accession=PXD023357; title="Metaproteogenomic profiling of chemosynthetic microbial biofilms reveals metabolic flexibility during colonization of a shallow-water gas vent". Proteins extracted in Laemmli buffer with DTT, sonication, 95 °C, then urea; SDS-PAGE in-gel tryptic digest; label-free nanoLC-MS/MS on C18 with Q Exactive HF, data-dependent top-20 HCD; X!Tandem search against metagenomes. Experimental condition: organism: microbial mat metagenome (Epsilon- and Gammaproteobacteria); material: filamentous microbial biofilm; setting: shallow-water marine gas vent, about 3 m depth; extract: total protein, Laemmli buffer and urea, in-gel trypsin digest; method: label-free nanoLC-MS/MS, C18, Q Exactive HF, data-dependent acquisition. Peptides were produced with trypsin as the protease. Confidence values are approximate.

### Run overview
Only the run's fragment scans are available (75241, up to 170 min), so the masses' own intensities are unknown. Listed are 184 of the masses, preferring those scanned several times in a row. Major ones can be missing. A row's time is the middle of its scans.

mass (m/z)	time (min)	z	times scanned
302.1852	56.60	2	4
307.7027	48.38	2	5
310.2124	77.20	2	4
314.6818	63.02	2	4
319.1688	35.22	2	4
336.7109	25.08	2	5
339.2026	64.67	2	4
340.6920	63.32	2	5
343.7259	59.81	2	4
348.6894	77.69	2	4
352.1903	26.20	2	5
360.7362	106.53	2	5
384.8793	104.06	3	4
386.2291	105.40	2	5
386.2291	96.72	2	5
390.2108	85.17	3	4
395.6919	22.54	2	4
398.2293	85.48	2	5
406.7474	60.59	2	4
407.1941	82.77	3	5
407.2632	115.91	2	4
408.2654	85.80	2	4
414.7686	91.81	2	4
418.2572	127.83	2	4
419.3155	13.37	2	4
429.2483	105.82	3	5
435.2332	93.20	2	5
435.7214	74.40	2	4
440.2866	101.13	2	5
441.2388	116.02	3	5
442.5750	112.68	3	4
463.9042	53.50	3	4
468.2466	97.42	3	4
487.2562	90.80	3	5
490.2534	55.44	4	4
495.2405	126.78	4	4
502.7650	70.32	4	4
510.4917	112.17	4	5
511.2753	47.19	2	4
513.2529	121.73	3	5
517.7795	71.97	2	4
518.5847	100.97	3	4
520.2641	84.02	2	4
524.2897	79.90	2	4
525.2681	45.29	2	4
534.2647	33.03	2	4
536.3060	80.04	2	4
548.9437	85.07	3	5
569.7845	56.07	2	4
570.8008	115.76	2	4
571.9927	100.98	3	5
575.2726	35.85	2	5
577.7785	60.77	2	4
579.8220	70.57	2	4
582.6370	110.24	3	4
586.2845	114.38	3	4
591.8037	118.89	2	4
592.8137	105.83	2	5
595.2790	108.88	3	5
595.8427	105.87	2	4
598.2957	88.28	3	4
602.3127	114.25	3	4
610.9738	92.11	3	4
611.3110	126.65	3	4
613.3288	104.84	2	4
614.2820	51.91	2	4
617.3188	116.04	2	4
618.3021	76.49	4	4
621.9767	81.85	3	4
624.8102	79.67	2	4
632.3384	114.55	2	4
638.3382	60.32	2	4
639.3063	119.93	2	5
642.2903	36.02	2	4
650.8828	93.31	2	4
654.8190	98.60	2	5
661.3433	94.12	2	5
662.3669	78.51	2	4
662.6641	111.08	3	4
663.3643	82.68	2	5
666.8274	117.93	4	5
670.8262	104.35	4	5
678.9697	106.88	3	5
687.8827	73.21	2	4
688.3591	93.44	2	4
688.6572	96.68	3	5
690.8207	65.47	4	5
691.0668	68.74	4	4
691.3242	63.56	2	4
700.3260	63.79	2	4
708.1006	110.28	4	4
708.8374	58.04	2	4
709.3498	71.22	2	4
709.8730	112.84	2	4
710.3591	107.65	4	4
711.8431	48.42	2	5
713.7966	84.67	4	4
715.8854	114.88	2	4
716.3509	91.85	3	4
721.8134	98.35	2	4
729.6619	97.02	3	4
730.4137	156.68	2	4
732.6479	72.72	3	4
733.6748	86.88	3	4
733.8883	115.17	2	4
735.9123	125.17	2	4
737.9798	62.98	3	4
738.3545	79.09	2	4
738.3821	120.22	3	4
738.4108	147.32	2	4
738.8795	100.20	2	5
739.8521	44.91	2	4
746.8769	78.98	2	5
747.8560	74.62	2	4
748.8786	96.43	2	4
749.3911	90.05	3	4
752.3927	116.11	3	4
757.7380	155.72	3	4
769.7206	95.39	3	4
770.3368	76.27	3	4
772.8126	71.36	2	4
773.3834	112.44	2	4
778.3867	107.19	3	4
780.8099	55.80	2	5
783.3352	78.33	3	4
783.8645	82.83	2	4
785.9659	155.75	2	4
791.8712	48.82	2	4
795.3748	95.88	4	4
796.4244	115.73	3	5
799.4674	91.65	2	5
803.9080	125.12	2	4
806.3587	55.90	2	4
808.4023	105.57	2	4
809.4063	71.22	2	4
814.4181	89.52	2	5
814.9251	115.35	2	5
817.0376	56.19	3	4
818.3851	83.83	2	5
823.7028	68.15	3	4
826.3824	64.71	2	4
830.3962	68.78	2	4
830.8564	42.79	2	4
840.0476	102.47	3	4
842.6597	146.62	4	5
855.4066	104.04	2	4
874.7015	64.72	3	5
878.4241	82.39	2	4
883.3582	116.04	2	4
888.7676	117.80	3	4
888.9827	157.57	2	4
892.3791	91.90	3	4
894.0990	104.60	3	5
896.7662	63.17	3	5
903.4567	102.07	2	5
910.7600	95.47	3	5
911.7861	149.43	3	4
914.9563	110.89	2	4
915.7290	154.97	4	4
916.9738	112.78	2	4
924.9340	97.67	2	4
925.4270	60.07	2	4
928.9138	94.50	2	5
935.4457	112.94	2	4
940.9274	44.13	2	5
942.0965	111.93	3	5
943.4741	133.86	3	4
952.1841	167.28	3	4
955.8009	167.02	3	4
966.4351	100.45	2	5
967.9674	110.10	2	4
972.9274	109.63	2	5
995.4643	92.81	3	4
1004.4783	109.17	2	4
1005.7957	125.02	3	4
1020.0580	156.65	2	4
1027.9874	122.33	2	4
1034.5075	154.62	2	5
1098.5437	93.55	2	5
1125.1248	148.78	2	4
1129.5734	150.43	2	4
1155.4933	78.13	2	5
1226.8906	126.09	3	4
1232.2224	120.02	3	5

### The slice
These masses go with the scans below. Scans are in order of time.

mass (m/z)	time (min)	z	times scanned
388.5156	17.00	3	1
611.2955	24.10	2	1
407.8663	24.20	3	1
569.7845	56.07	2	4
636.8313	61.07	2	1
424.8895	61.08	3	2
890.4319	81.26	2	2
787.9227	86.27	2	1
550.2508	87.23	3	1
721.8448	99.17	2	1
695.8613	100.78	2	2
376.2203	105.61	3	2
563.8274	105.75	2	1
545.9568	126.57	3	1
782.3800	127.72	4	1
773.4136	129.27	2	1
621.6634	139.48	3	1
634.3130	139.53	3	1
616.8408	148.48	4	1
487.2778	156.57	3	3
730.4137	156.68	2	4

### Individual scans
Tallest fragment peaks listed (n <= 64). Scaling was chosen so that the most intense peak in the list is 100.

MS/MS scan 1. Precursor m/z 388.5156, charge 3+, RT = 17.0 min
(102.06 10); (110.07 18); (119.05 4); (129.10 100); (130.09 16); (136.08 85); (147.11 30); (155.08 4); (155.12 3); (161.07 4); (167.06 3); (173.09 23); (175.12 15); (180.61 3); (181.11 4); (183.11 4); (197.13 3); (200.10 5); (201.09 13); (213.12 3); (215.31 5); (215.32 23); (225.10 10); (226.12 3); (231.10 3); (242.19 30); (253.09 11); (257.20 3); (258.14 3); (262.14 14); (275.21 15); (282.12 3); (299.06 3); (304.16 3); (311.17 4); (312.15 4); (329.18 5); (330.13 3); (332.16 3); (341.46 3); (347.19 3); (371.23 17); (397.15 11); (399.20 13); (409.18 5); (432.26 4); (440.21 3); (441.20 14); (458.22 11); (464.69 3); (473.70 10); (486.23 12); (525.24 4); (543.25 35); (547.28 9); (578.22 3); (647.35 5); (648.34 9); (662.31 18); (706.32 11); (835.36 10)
Candidate: KAEEYGSHDK
Certainty: very high, 99%
Peak annotations: 102.06 immonium E, 110.07 immonium H, 129.10 y1-H2O, 130.09 y1-NH3, 136.08 immonium Y, 147.11 y1, 173.09 internal AE-CO, 183.11 b2-NH3, 200.10 y3++, 201.09 internal AE, 225.10 internal SH, 253.09 internal HD, 262.14 y2, 282.12 internal GSH, 311.17 b3-H2O, 312.15 b3-NH3, 329.18 b3, 330.13 internal AEE, 397.15 internal GSHD, 399.20 y3, 409.18 y7-H2O++, 440.21 b4-H2O, 441.20 b4-NH3, 458.22 b4, 473.70 y8-H2O++, 486.23 y4, 525.24 y5-H2O, 543.25 y5, 706.32 y6, 835.36 y7

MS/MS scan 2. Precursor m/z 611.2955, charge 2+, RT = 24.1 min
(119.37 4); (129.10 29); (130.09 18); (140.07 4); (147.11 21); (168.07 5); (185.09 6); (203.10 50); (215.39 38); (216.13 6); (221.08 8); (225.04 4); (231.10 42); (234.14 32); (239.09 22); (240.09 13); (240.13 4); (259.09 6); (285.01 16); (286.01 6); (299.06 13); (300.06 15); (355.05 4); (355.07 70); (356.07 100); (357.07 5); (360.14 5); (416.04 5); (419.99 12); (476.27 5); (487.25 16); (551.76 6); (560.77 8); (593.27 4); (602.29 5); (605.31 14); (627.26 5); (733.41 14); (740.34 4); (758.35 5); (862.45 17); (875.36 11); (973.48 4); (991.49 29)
Candidate: TEEEKEEISK
Certainty: very high, 99%
Peak annotations: 129.10 y1-H2O, 130.09 y1-NH3, 147.11 y1, 203.10 a2, 216.13 y2-H2O, 231.10 b2, 234.14 y2, 259.09 internal EE, 360.14 b3, 476.27 y4, 487.25 y8-H2O++, 551.76 y9-H2O++, 560.77 y9++, 602.29 p-H2O++, 605.31 y5, 733.41 y6, 862.45 y7, 875.36 b7, 973.48 y8-H2O, 991.49 y8

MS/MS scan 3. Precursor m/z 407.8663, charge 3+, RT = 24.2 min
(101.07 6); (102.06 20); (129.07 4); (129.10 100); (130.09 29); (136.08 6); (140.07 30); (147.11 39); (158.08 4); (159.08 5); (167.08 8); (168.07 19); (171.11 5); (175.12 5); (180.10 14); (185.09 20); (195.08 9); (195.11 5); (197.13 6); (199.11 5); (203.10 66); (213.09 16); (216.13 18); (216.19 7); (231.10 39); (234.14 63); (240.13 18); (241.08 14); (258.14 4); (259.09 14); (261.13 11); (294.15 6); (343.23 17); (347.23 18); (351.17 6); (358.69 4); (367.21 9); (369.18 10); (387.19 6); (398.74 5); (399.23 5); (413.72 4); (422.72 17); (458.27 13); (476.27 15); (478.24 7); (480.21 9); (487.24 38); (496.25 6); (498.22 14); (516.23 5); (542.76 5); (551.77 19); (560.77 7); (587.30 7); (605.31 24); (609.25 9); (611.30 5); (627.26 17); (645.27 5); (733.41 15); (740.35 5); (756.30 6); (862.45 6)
Same neutral mass as scan 2, at another charge and at about the same time. The peaks in common include that scan's b2, y1, y2, y4, y5, y6, y7 and y9++.
Candidate: TEEEKEEISK
Certainty: very high, 99%
Peak annotations: 102.06 immonium E, 129.10 y1-H2O, 130.09 y1-NH3, 147.11 y1, 203.10 a2, 213.09 b2-H2O, 216.13 y2-H2O, 231.10 b2, 234.14 y2, 240.13 internal EK-H2O, 241.08 internal EE-H2O, 258.14 internal EK, 259.09 internal EE, 347.23 y3, 358.69 y6-NH3++, 367.21 y6++, 369.18 internal EEK-H2O, 387.19 internal EEK, 422.72 y7-H2O++, 476.27 y4, 487.24 y8-H2O++, 496.25 y8++, 516.23 internal EEEK, 551.77 y9-H2O++, 560.77 y9++, 587.30 y5-H2O, 605.31 y5, 733.41 y6, 862.45 y7

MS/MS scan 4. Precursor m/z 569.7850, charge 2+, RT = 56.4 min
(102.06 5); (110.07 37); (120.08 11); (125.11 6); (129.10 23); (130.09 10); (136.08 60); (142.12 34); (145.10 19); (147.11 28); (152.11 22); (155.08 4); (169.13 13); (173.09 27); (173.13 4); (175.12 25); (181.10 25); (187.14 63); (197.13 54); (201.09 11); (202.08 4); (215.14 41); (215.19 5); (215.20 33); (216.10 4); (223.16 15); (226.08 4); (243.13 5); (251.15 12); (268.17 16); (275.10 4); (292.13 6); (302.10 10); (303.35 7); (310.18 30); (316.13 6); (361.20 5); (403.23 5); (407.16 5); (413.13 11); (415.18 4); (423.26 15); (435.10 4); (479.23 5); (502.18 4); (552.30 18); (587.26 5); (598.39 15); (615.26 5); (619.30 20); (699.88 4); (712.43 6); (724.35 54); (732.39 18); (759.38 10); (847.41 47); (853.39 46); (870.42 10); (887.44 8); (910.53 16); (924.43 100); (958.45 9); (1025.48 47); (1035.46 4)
Candidate: LTAEGDELYK
Certainty: very high, 99%
Peak annotations: 102.06 immonium E, 129.10 y1-H2O, 130.09 y1-NH3, 136.08 immonium Y, 145.10 internal TA-CO, 147.11 y1, 155.08 internal TA-H2O, 173.09 internal TA, 187.14 a2, 197.13 b2-H2O, 201.09 internal AE, 215.14 b2, 243.13 internal EL, 268.17 b3-H2O, 302.10 internal EGD, 310.18 y2, 415.18 internal GDEL, 423.26 y3, 552.30 y4, 587.26 b6, 724.35 y6, 853.39 y7, 924.43 y8, 1025.48 y9

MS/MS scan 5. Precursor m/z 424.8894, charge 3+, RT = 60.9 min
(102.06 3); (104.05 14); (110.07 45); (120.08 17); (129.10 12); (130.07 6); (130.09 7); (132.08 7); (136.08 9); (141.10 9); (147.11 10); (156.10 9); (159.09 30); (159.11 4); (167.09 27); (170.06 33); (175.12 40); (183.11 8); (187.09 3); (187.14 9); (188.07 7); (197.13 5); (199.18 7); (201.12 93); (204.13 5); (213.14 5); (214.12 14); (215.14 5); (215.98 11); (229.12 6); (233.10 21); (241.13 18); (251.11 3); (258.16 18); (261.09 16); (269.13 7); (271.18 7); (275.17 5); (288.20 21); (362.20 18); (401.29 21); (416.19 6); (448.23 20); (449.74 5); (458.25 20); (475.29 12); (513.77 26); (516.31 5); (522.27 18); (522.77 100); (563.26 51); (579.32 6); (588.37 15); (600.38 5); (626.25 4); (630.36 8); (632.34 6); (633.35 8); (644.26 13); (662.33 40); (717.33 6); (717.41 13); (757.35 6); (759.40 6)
Candidate: DLEREGGDILR
Certainty: very high, 99%
Peak annotations: 102.06 immonium E, 175.12 y1, 201.12 a2, 229.12 b2, 271.18 y2-NH3, 288.20 y2, 401.29 y3, 449.74 y8-NH3++, 458.25 y8++, 513.77 y9-H2O++, 516.31 y4, 522.77 y9++, 579.32 y10++, 630.36 y6, 757.35 b7, 759.40 y7

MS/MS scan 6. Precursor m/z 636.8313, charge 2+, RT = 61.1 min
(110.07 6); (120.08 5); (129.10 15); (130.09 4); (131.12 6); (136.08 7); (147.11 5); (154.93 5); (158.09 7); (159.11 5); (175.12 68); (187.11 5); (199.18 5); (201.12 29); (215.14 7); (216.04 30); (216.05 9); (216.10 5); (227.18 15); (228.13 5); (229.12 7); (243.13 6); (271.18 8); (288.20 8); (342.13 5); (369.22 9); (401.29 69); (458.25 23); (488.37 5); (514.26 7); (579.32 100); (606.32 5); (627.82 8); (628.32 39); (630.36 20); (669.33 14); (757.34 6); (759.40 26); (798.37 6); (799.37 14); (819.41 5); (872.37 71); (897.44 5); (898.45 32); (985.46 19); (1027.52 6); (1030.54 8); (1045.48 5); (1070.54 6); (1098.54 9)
The same neutral mass as scan 5, in a different charge state and at about the same time. Recurring here: that scan's b7, y1, y2, y3, y6, y7, y8++ and y10++.
Candidate: DLEREGGDILR
Certainty: very high, 99%
Peak annotations: 158.09 y1-NH3, 175.12 y1, 199.18 internal IL-CO, 201.12 a2, 215.14 internal LE-CO, 227.18 internal IL, 229.12 b2, 243.13 internal LE, 271.18 y2-NH3, 288.20 y2, 401.29 y3, 458.25 y8++, 514.26 b4, 579.32 y10++, 627.82 p-H2O++, 628.32 p-NH3++, 630.36 y6, 757.34 b7, 759.40 y7, 872.37 b8, 985.46 b9, 1027.52 y9-NH3, 1070.54 a10, 1098.54 b10

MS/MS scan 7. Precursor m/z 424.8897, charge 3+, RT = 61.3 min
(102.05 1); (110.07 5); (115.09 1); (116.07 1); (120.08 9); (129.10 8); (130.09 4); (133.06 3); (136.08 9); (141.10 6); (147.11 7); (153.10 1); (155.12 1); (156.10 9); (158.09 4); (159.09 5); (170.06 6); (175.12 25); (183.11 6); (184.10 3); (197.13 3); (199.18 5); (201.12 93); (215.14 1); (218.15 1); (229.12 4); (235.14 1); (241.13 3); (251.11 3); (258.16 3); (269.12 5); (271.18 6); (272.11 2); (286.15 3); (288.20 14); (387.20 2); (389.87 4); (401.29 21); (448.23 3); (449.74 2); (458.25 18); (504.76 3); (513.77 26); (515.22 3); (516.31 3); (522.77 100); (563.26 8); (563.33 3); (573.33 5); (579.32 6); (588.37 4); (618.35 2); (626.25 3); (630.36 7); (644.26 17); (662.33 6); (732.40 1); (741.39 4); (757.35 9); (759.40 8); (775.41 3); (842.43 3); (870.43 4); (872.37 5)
Same neutral mass as scan 6, at another charge and at about the same time. Shared peaks include scan 6's b8, y1, y2, y3, y6, y7, y8++ and y10++.
Candidate: DLEREGGDILR
Certainty: very high, 99%
Peak annotations: 102.05 immonium E, 158.09 y1-NH3, 175.12 y1, 201.12 a2, 229.12 b2, 271.18 y2-NH3, 286.15 internal ER, 288.20 y2, 401.29 y3, 449.74 y8-NH3++, 458.25 y8++, 513.77 y9-H2O++, 516.31 y4, 522.77 y9++, 573.33 y5, 579.32 y10++, 630.36 y6, 741.39 y7-H2O, 757.35 b7, 759.40 y7, 872.37 b8

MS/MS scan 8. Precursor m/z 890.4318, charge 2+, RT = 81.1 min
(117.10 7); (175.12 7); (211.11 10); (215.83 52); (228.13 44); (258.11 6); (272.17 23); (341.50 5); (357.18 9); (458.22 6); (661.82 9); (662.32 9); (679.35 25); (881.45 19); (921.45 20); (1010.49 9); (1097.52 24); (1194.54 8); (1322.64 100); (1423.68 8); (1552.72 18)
Candidate: VQETPQSETTPFYPR
Certainty: very high, 99%
Peak annotations: 175.12 y1, 211.11 b2-NH3, 228.13 b2, 258.11 internal QE, 272.17 y2, 357.18 b3, 458.22 b4, 661.82 y11++, 662.32 y5-NH3, 679.35 y5, 881.45 y7, 1010.49 y8, 1097.52 y9, 1322.64 y11, 1423.68 y12, 1552.72 y13

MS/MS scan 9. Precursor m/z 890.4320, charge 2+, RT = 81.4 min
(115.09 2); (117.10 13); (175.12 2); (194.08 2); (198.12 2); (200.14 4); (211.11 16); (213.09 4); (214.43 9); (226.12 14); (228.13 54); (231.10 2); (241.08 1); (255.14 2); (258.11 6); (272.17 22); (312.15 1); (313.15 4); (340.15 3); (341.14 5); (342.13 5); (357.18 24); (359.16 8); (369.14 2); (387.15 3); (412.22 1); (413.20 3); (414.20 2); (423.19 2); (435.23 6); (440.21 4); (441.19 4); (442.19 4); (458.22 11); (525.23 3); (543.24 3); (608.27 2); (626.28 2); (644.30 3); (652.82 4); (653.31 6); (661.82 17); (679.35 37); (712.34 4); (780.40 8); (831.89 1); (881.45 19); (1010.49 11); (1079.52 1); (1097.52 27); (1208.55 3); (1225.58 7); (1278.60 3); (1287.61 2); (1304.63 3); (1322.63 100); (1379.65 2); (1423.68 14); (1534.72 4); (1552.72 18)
Same precursor as scan 8 and at about the same time. The peaks in common include scan 8's y5, y7, y8, y9, y11, y11++, y12 and y13.
Candidate: VQETPQSETTPFYPR
Certainty: very high, 99%
Peak annotations: 175.12 y1, 198.12 internal PQ-CO, 200.14 a2, 211.11 b2-NH3, 213.09 internal ET-H2O, 226.12 internal PQ, 228.13 b2, 231.10 internal ET, 255.14 y2-NH3, 258.11 internal QE, 272.17 y2, 313.15 internal PQS, 340.15 b3-NH3, 341.14 internal QET-H2O, 357.18 b3, 359.16 internal QET, 414.20 internal TPQS, 435.23 y3, 440.21 b4-H2O, 441.19 b4-NH3, 442.19 internal PQSE, 458.22 b4, 543.24 internal PQSET, 652.82 y11-H2O++, 653.31 y11-NH3++, 661.82 y11++, 679.35 y5, 712.34 y12++, 780.40 y6, 831.89 y14-H2O++, 881.45 y7, 1010.49 y8, 1079.52 y9-H2O, 1097.52 y9, 1208.55 y10-NH3, 1225.58 y10, 1304.63 y11-H2O, 1322.63 y11, 1423.68 y12, 1534.72 y13-H2O, 1552.72 y13

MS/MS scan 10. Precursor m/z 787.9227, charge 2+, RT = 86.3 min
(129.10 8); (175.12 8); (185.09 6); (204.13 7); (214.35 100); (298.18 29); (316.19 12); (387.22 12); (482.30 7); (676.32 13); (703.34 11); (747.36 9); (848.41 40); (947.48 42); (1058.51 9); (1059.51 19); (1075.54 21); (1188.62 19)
Candidate: TTLALQVTASAQADGK
Certainty: very high, 99%
Peak annotations: 129.10 y1-H2O, 185.09 b2-H2O, 204.13 y2, 298.18 b3-H2O, 316.19 b3, 387.22 b4, 482.30 b5-H2O, 676.32 y7, 747.36 y8, 848.41 y9, 947.48 y10, 1058.51 y11-NH3, 1075.54 y11, 1188.62 y12

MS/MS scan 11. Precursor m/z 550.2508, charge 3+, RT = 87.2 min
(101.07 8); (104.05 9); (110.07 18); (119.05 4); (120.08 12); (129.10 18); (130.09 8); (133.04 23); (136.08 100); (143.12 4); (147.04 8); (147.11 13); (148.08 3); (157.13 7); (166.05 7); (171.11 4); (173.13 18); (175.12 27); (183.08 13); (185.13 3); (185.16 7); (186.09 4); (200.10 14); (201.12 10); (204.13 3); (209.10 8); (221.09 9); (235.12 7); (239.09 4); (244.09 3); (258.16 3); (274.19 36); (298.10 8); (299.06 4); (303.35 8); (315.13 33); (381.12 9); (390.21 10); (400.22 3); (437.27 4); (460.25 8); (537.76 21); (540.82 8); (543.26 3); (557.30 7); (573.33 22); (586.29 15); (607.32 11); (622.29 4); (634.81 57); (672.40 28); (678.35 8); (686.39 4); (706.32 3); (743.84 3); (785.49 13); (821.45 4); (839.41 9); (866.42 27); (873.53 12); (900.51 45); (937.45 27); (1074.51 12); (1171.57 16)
Candidate: YGC(cam)PPHAGMAFGLDR
Certainty: very high, 99%
Peak annotations: 104.05 immonium M, 110.07 immonium H, 120.08 immonium F, 133.04 immonium C(cam), 136.08 immonium Y, 143.12 internal GL-CO, 171.11 internal GL, 175.12 y1, 209.10 internal HA, 221.09 b2, 235.12 internal PH, 381.12 b3, 460.25 y4, 537.76 y10++, 586.29 y11++, 607.32 y5, 634.81 y12++, 678.35 y6, 706.32 y13-NH3++, 866.42 y8, 937.45 y9, 1074.51 y10, 1171.57 y11

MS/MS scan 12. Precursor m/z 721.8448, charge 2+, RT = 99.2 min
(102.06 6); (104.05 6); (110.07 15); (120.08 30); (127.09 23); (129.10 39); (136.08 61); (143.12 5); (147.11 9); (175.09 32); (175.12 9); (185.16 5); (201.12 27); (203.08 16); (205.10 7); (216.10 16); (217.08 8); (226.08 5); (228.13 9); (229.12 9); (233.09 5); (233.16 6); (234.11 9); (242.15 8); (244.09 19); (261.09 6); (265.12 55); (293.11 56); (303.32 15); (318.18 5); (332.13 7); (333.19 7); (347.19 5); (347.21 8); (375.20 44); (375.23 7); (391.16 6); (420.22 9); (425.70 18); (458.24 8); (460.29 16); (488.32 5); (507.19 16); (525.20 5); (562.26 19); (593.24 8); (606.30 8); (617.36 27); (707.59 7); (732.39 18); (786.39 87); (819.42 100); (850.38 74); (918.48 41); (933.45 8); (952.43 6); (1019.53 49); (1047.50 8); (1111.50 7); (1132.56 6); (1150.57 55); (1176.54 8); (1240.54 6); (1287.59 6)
Candidate: YEMTVSDEIISR
Certainty: very high, 99%
Peak annotations: 102.06 immonium E, 104.05 immonium M, 136.08 immonium Y, 175.12 y1, 201.12 internal TV, 233.09 internal MT, 261.09 internal EM, 265.12 a2, 293.11 b2, 375.23 y3, 488.32 y4, 507.19 b4-H2O, 525.20 b4, 617.36 y5, 732.39 y6, 819.42 y7, 918.48 y8, 1019.53 y9, 1132.56 y10-H2O, 1150.57 y10
Probable second peptide in the scan: AMENFPM(ox)WSGTR, charge 2, m/z 721.81; its peaks: 203.08 b2, 332.13 b3, 333.19 y3, 420.22 y4, 593.24 b5, 606.30 y5, 850.38 y7, 1111.50 y9, 1240.54 y10

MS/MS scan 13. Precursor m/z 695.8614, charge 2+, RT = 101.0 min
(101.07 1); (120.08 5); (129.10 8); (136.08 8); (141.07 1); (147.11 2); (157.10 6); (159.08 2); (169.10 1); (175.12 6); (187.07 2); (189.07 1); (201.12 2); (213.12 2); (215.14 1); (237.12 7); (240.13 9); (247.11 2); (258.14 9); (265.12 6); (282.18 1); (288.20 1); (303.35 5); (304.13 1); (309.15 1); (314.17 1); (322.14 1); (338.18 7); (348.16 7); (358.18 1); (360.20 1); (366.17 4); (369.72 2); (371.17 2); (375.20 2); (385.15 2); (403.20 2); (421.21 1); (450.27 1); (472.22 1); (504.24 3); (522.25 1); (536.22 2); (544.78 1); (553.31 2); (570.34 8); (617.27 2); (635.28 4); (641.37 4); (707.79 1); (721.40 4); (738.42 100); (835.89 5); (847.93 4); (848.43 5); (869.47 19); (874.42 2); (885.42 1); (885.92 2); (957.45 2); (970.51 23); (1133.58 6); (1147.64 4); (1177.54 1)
Candidate: GVTYTMPAPLANR
Certainty: very high, 99%
Peak annotations: 129.10 a2, 136.08 immonium Y, 157.10 b2, 169.10 internal PA, 175.12 y1, 201.12 internal VT, 237.12 internal TY-CO, 240.13 b3-H2O, 247.11 internal TY-H2O, 258.14 b3, 265.12 internal TY, 282.18 internal APL, 348.16 internal TYT-H2O, 360.20 y3, 366.17 internal TYT, 369.72 y7++, 403.20 b4-H2O, 421.21 b4, 450.27 internal PAPLA, 504.24 b5-H2O, 553.31 y5-NH3, 570.34 y5, 635.28 b6-H2O, 641.37 y6, 721.40 y7-NH3, 738.42 y7, 869.47 y8, 970.51 y9, 1133.58 y10

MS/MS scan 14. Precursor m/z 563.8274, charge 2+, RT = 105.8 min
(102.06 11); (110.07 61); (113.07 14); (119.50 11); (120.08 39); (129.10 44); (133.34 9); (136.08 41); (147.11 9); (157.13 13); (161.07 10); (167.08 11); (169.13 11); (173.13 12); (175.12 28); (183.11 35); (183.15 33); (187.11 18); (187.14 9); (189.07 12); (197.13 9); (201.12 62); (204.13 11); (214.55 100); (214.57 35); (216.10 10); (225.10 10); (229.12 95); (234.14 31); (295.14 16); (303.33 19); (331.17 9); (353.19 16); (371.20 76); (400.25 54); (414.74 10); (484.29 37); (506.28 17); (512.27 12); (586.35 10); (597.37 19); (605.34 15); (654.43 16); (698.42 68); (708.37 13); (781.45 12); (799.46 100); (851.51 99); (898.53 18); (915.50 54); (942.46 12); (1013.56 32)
Candidate: LDVTTLLHSK
Certainty: very high, 99%
Peak annotations: 110.07 immonium H, 129.10 y1-H2O, 147.11 y1, 201.12 a2, 225.10 internal HS, 229.12 b2, 234.14 y2, 353.19 y3-H2O, 371.20 y3, 484.29 y4, 512.27 b5-H2O, 597.37 y5, 698.42 y6, 781.45 y7-H2O, 799.46 y7, 898.53 y8, 1013.56 y9

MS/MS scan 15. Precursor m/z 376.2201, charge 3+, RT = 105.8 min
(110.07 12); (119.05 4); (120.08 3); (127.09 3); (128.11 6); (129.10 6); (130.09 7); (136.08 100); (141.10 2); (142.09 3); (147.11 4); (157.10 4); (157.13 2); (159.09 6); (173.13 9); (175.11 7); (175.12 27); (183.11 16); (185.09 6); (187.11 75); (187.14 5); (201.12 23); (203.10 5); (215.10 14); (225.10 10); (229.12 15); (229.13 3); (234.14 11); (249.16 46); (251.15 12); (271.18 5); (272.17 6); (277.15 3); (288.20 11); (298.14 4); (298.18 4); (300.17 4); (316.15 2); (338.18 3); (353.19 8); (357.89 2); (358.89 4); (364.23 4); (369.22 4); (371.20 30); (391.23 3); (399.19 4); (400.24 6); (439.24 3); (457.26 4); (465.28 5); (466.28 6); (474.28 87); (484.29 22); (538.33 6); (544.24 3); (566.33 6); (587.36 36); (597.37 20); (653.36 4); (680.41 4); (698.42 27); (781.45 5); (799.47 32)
Same neutral mass as scan 14, in a different charge state and at about the same time. Recurring here: that scan's b2, y1, y2, y3, y4, y5, y6 and y7.
Candidate: LDVTTLLHSK
Certainty: very high, 99%
Peak annotations: 110.07 immonium H, 129.10 y1-H2O, 130.09 y1-NH3, 147.11 y1, 201.12 a2, 229.12 b2, 234.14 y2, 298.14 internal DVT-H2O, 316.15 internal DVT, 338.18 internal LHS, 353.19 y3-H2O, 364.23 internal LLH, 371.20 y3, 391.23 y7-H2O++, 400.24 y7++, 465.28 internal TLLH, 466.28 y4-H2O, 484.29 y4, 597.37 y5, 680.41 y6-H2O, 698.42 y6, 781.45 y7-H2O, 799.47 y7

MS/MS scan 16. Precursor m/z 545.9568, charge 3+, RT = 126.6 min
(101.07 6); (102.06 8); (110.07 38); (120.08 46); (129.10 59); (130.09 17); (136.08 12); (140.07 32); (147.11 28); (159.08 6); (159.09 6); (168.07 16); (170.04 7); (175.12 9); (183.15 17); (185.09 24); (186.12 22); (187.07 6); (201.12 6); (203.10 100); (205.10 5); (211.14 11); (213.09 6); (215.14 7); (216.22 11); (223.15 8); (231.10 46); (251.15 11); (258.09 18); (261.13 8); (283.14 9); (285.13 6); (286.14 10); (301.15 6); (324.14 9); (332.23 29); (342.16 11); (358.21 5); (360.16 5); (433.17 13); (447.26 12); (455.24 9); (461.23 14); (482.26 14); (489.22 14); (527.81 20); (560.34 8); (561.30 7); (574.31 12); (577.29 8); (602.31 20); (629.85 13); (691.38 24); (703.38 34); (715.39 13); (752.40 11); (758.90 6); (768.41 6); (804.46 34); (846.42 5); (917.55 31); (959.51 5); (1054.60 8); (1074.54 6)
Candidate: TQ(deam)FGFHLIMLDGKK
Certainty: very high, 99%
Peak annotations: 110.07 immonium H, 120.08 immonium F, 129.10 y1-H2O, 130.09 y1-NH3, 147.11 y1, 186.12 internal GK, 203.10 a2, 205.10 internal FG, 213.09 b2-H2O, 223.15 internal HL-CO, 231.10 b2, 251.15 internal HL, 285.13 internal FH, 286.14 internal LDG, 301.15 internal DGK, 332.23 y3, 342.16 internal GFH, 358.21 internal LIM, 360.16 b6++, 447.26 y4, 455.24 internal GFHL, 489.22 internal FGFH, 527.81 y9++, 560.34 y5, 629.85 y11++, 691.38 y6, 703.38 y12++, 758.90 y13-H2O++, 804.46 y7, 917.55 y8, 1054.60 y9

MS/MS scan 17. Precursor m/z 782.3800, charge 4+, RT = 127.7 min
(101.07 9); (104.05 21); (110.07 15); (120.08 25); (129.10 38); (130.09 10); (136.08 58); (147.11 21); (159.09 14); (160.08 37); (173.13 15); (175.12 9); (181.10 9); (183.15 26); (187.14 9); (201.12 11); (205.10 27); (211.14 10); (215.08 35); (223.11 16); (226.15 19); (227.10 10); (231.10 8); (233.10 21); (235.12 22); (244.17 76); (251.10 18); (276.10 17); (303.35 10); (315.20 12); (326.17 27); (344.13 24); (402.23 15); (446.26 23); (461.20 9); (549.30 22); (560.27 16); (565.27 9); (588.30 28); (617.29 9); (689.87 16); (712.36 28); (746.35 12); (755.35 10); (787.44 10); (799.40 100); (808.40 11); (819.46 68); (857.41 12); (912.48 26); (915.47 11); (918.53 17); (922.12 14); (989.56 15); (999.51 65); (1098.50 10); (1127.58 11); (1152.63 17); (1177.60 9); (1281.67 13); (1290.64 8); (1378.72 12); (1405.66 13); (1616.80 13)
Candidate: M(ox)SEPHWAHLDYKPIDYQSISYFSAPK
Certainty: moderate, 65%
Lower-ranked matches: MSEPHW(ox)AHLDYKPIDYQSISYFSAPK - very low, 10%; MSEPH(ox)WAHLDYKPIDYQSISYFSAPK - very low, 5%; MSEPHWAH(ox)LDYKPIDYQSISYFSAPK - very low, 5%
Peak annotations for the leading candidate: 101.07 immonium Q, 104.05 immonium M, 110.07 immonium H, 120.08 immonium F, 129.10 y1-H2O, 130.09 y1-NH3, 136.08 immonium Y, 147.11 y1, 159.09 immonium W, 173.13 internal SI-CO, 183.15 internal PI-CO, 201.12 internal SI, 211.14 internal PI, 223.11 internal SY-CO, 226.15 y2-H2O, 227.10 internal EP, 235.12 internal PH, 244.17 y2, 251.10 internal SY, 315.20 y3, 326.17 internal PID, 402.23 y4, 549.30 y5, 617.29 internal PIDYQ, 712.36 y6, 799.40 y7, 808.40 y14++, 912.48 y8, 999.51 y9, 1127.58 y10, 1290.64 y11, 1405.66 y12

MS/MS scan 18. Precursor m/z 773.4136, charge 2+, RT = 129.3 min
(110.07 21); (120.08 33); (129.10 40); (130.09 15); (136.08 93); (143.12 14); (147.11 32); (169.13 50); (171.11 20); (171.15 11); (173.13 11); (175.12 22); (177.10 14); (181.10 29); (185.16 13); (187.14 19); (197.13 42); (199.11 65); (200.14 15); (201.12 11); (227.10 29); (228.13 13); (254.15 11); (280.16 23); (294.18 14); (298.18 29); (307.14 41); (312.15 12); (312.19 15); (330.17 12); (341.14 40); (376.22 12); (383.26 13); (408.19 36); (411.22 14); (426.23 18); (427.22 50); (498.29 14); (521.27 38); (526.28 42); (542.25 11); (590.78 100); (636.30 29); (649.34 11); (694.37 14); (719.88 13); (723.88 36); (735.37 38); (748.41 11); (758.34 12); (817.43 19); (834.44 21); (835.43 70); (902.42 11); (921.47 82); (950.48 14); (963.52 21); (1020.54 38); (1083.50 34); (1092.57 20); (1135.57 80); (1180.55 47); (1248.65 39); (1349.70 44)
Candidate: VPTIDVSVVDLTC(cam)K
Certainty: very high, 99%
Peak annotations: 129.10 y1-H2O, 130.09 y1-NH3, 147.11 y1, 169.13 a2, 171.11 internal PT-CO, 181.10 internal PT-H2O, 197.13 b2, 199.11 internal PT, 280.16 b3-H2O, 294.18 internal PTI-H2O, 298.18 b3, 307.14 y2, 312.15 internal TID-H2O, 312.19 internal PTI, 330.17 internal TID, 408.19 y3, 427.22 internal PTID, 498.29 a5, 521.27 y4, 526.28 b5, 636.30 y5, 694.37 b7-H2O, 723.88 y13++, 735.37 y6, 834.44 y7, 921.47 y8, 1020.54 y9, 1135.57 y10, 1248.65 y11, 1349.70 y12

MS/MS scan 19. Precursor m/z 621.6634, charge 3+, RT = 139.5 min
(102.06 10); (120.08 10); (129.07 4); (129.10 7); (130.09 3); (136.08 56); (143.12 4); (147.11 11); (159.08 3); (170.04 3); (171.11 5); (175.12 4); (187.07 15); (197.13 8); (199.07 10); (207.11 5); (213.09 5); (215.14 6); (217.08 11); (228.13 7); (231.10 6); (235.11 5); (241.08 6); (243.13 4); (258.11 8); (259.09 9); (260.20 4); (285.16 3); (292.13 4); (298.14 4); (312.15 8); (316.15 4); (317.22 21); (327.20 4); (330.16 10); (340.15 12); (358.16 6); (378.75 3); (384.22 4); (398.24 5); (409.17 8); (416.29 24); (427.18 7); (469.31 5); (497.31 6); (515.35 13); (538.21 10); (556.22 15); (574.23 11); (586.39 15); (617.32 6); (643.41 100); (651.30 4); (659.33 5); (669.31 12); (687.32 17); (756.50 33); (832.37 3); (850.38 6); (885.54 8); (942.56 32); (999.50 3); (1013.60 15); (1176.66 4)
Candidate: EEVSEIYAGEIGAVVGLK
Certainty: very high, 99%
Peak annotations: 102.06 a1, 129.07 internal AG, 129.10 y1-H2O, 130.09 y1-NH3, 136.08 immonium Y, 143.12 internal IG-CO, 147.11 y1, 159.08 internal GE-CO, 171.11 internal IG, 187.07 internal GE, 199.07 internal SE-H2O, 207.11 internal YA-CO, 215.14 internal EI-CO, 217.08 internal SE, 228.13 internal GAV, 231.10 a2, 235.11 internal YA, 241.08 b2-H2O, 243.13 internal EI, 258.11 internal AGE, 259.09 b2, 260.20 y2, 292.13 internal YAG, 298.14 internal EVS-H2O, 316.15 internal EVS, 317.22 y3, 327.20 internal GAVV, 330.16 a3, 340.15 b3-H2O, 358.16 b3, 378.75 y8++, 416.29 y4, 427.18 b4-H2O, 515.35 y5, 556.22 b5-H2O, 574.23 b5, 586.39 y6, 643.41 y7, 659.33 a6, 669.31 b6-H2O, 687.32 b6, 756.50 y8, 832.37 b7-H2O, 850.38 b7, 885.54 y9, 942.56 y10, 1013.60 y11, 1176.66 y12

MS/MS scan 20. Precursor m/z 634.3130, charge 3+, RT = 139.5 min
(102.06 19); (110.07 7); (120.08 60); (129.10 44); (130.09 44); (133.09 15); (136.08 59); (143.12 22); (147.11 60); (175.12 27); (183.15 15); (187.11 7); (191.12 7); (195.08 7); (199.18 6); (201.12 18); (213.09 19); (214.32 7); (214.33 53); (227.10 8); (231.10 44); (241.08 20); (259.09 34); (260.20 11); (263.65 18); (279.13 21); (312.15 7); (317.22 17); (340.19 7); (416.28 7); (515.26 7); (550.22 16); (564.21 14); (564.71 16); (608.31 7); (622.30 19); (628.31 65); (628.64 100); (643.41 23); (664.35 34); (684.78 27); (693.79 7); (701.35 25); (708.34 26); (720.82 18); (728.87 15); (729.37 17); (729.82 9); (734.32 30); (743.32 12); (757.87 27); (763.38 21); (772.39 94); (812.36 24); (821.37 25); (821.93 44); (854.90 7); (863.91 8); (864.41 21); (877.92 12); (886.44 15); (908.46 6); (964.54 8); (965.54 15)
Relative to scan 19, the neutral mass is about 37.95 Da heavier. Shared peaks include that scan's b2, y1, y2, y3, y4 and y7.
Candidate: EEVSEIYAGEIGAVVGLK with a calcium ion in place of two protons (+37.947 Da) (unlocalised)
Certainty: high, 90%
Peak annotations: 102.06 a1, 129.10 y1-H2O, 130.09 y1-NH3, 136.08 immonium Y, 147.11 y1, 187.11 internal VS, 231.10 a2, 241.08 b2-H2O, 259.09 b2, 260.20 y2, 317.22 y3, 416.28 y4, 515.26 y15+++, 628.31 p-H2O+++, 628.64 p-NH3+++, 643.41 y7, 664.35 y13++, 728.87 y14++, 729.37 y14++ M+1, 763.38 y15-H2O++, 772.39 y15++, 877.92 y17-NH3++, 886.44 y17++

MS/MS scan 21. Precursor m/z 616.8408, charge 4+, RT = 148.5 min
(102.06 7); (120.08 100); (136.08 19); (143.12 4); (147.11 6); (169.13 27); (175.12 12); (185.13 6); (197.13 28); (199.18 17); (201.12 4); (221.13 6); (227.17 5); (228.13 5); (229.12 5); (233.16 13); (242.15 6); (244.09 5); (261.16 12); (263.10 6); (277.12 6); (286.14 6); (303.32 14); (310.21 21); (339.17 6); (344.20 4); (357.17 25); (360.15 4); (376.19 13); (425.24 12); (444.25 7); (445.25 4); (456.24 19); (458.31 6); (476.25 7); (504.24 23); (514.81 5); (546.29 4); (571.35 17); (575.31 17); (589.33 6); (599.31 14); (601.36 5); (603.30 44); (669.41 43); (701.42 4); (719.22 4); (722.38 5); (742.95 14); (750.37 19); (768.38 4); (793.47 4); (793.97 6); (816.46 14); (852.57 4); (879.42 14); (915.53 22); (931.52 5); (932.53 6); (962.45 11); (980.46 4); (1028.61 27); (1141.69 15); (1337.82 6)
Candidate: RMPAFFETFPVILVDKDGIIR
Certainty: very high, 99%
Peak annotations: 102.06 immonium E, 120.08 immonium F, 169.13 internal PV-CO, 175.12 y1, 197.13 internal PV, 199.18 internal IL-CO, 227.17 internal IL, 277.12 internal FE, 286.14 internal DGI, 310.21 internal PVI, 344.20 internal FPV, 445.25 internal TFPV, 456.24 b4, 458.31 y4, 514.81 y9++, 571.35 y10++, 575.31 a5, 603.30 b5, 669.41 y12++, 701.42 y6, 722.38 a6, 742.95 y13++, 750.37 b6, 793.47 y14++, 793.97 y14++ M+1, 816.46 y7, 879.42 b7, 915.53 y8, 931.52 y16++, 962.45 b8-H2O, 980.46 b8, 1028.61 y9, 1141.69 y10, 1337.82 y12

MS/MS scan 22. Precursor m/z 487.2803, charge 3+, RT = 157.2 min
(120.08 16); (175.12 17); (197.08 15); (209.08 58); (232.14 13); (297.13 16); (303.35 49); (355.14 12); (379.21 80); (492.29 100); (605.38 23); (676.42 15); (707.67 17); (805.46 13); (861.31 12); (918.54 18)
Candidate: LGANSVLEALLFGR
Certainty: very high, 99%
Peak annotations: 120.08 immonium F, 175.12 y1, 232.14 y2, 379.21 y3, 492.29 y4, 605.38 y5, 676.42 y6, 805.46 y7, 918.54 y8

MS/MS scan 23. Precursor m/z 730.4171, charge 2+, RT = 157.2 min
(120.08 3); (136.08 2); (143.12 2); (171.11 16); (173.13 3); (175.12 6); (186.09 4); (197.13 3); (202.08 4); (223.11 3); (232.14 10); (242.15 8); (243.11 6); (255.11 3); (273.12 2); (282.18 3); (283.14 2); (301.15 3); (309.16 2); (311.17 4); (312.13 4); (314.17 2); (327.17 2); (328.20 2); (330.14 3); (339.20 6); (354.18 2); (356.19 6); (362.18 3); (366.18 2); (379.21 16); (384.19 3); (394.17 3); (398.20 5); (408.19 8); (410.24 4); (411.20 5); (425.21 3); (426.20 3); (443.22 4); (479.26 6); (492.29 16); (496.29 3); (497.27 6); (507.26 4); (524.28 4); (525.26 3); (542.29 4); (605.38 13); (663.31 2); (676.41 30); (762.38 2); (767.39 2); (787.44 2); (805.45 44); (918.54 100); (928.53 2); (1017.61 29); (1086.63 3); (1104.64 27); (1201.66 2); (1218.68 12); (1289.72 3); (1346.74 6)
Same neutral mass as scan 22, in a different charge state and at about the same time. Recurring here: that scan's y1, y2, y3, y4, y5, y6, y7 and y8.
Candidate: LGANSVLEALLFGR
Certainty: very high, 99%
Peak annotations: 120.08 immonium F, 143.12 a2, 171.11 b2, 175.12 y1, 186.09 internal AN, 202.08 internal NS, 232.14 y2, 242.15 b3, 243.11 internal GAN, 255.11 internal ANS-H2O, 273.12 internal ANS, 283.14 internal NSV-H2O, 301.15 internal NSV, 314.17 internal LEA, 328.20 a4, 330.14 internal GANS, 356.19 b4, 362.18 y3-NH3, 379.21 y3, 425.21 b5-H2O, 426.20 b5-NH3, 443.22 b5, 492.29 y4, 524.28 b6-H2O, 525.26 b6-NH3, 542.29 b6, 605.38 y5, 676.41 y6, 767.39 b8-NH3, 787.44 y7-H2O, 805.45 y7, 918.54 y8, 1017.61 y9, 1086.63 y10-H2O, 1104.64 y10, 1201.66 y11-NH3, 1218.68 y11, 1289.72 y12, 1346.74 y13

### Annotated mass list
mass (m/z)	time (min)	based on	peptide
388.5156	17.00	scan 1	KAEEYGSHDK
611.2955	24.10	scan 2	TEEEKEEISK
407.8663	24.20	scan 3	TEEEKEEISK
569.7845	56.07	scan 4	LTAEGDELYK
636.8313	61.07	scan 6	DLEREGGDILR
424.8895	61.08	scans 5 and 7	DLEREGGDILR
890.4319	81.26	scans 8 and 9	VQETPQSETTPFYPR
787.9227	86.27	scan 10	TTLALQVTASAQADGK
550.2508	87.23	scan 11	YGC(cam)PPHAGMAFGLDR
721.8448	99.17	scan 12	YEMTVSDEIISR
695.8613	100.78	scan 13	GVTYTMPAPLANR
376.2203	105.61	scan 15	LDVTTLLHSK
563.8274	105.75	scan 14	LDVTTLLHSK
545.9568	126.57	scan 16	TQ(deam)FGFHLIMLDGKK
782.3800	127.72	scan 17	M(ox)SEPHWAHLDYKPIDYQSISYFSAPK (site uncertain)
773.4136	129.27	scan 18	VPTIDVSVVDLTC(cam)K
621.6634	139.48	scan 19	EEVSEIYAGEIGAVVGLK
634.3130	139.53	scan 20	EEVSEIYAGEIGAVVGLK plus a calcium ion in place of two protons (+37.947 Da), site not determined
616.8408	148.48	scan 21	RMPAFFETFPVILVDKDGIIR
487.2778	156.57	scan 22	LGANSVLEALLFGR
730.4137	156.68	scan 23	LGANSVLEALLFGR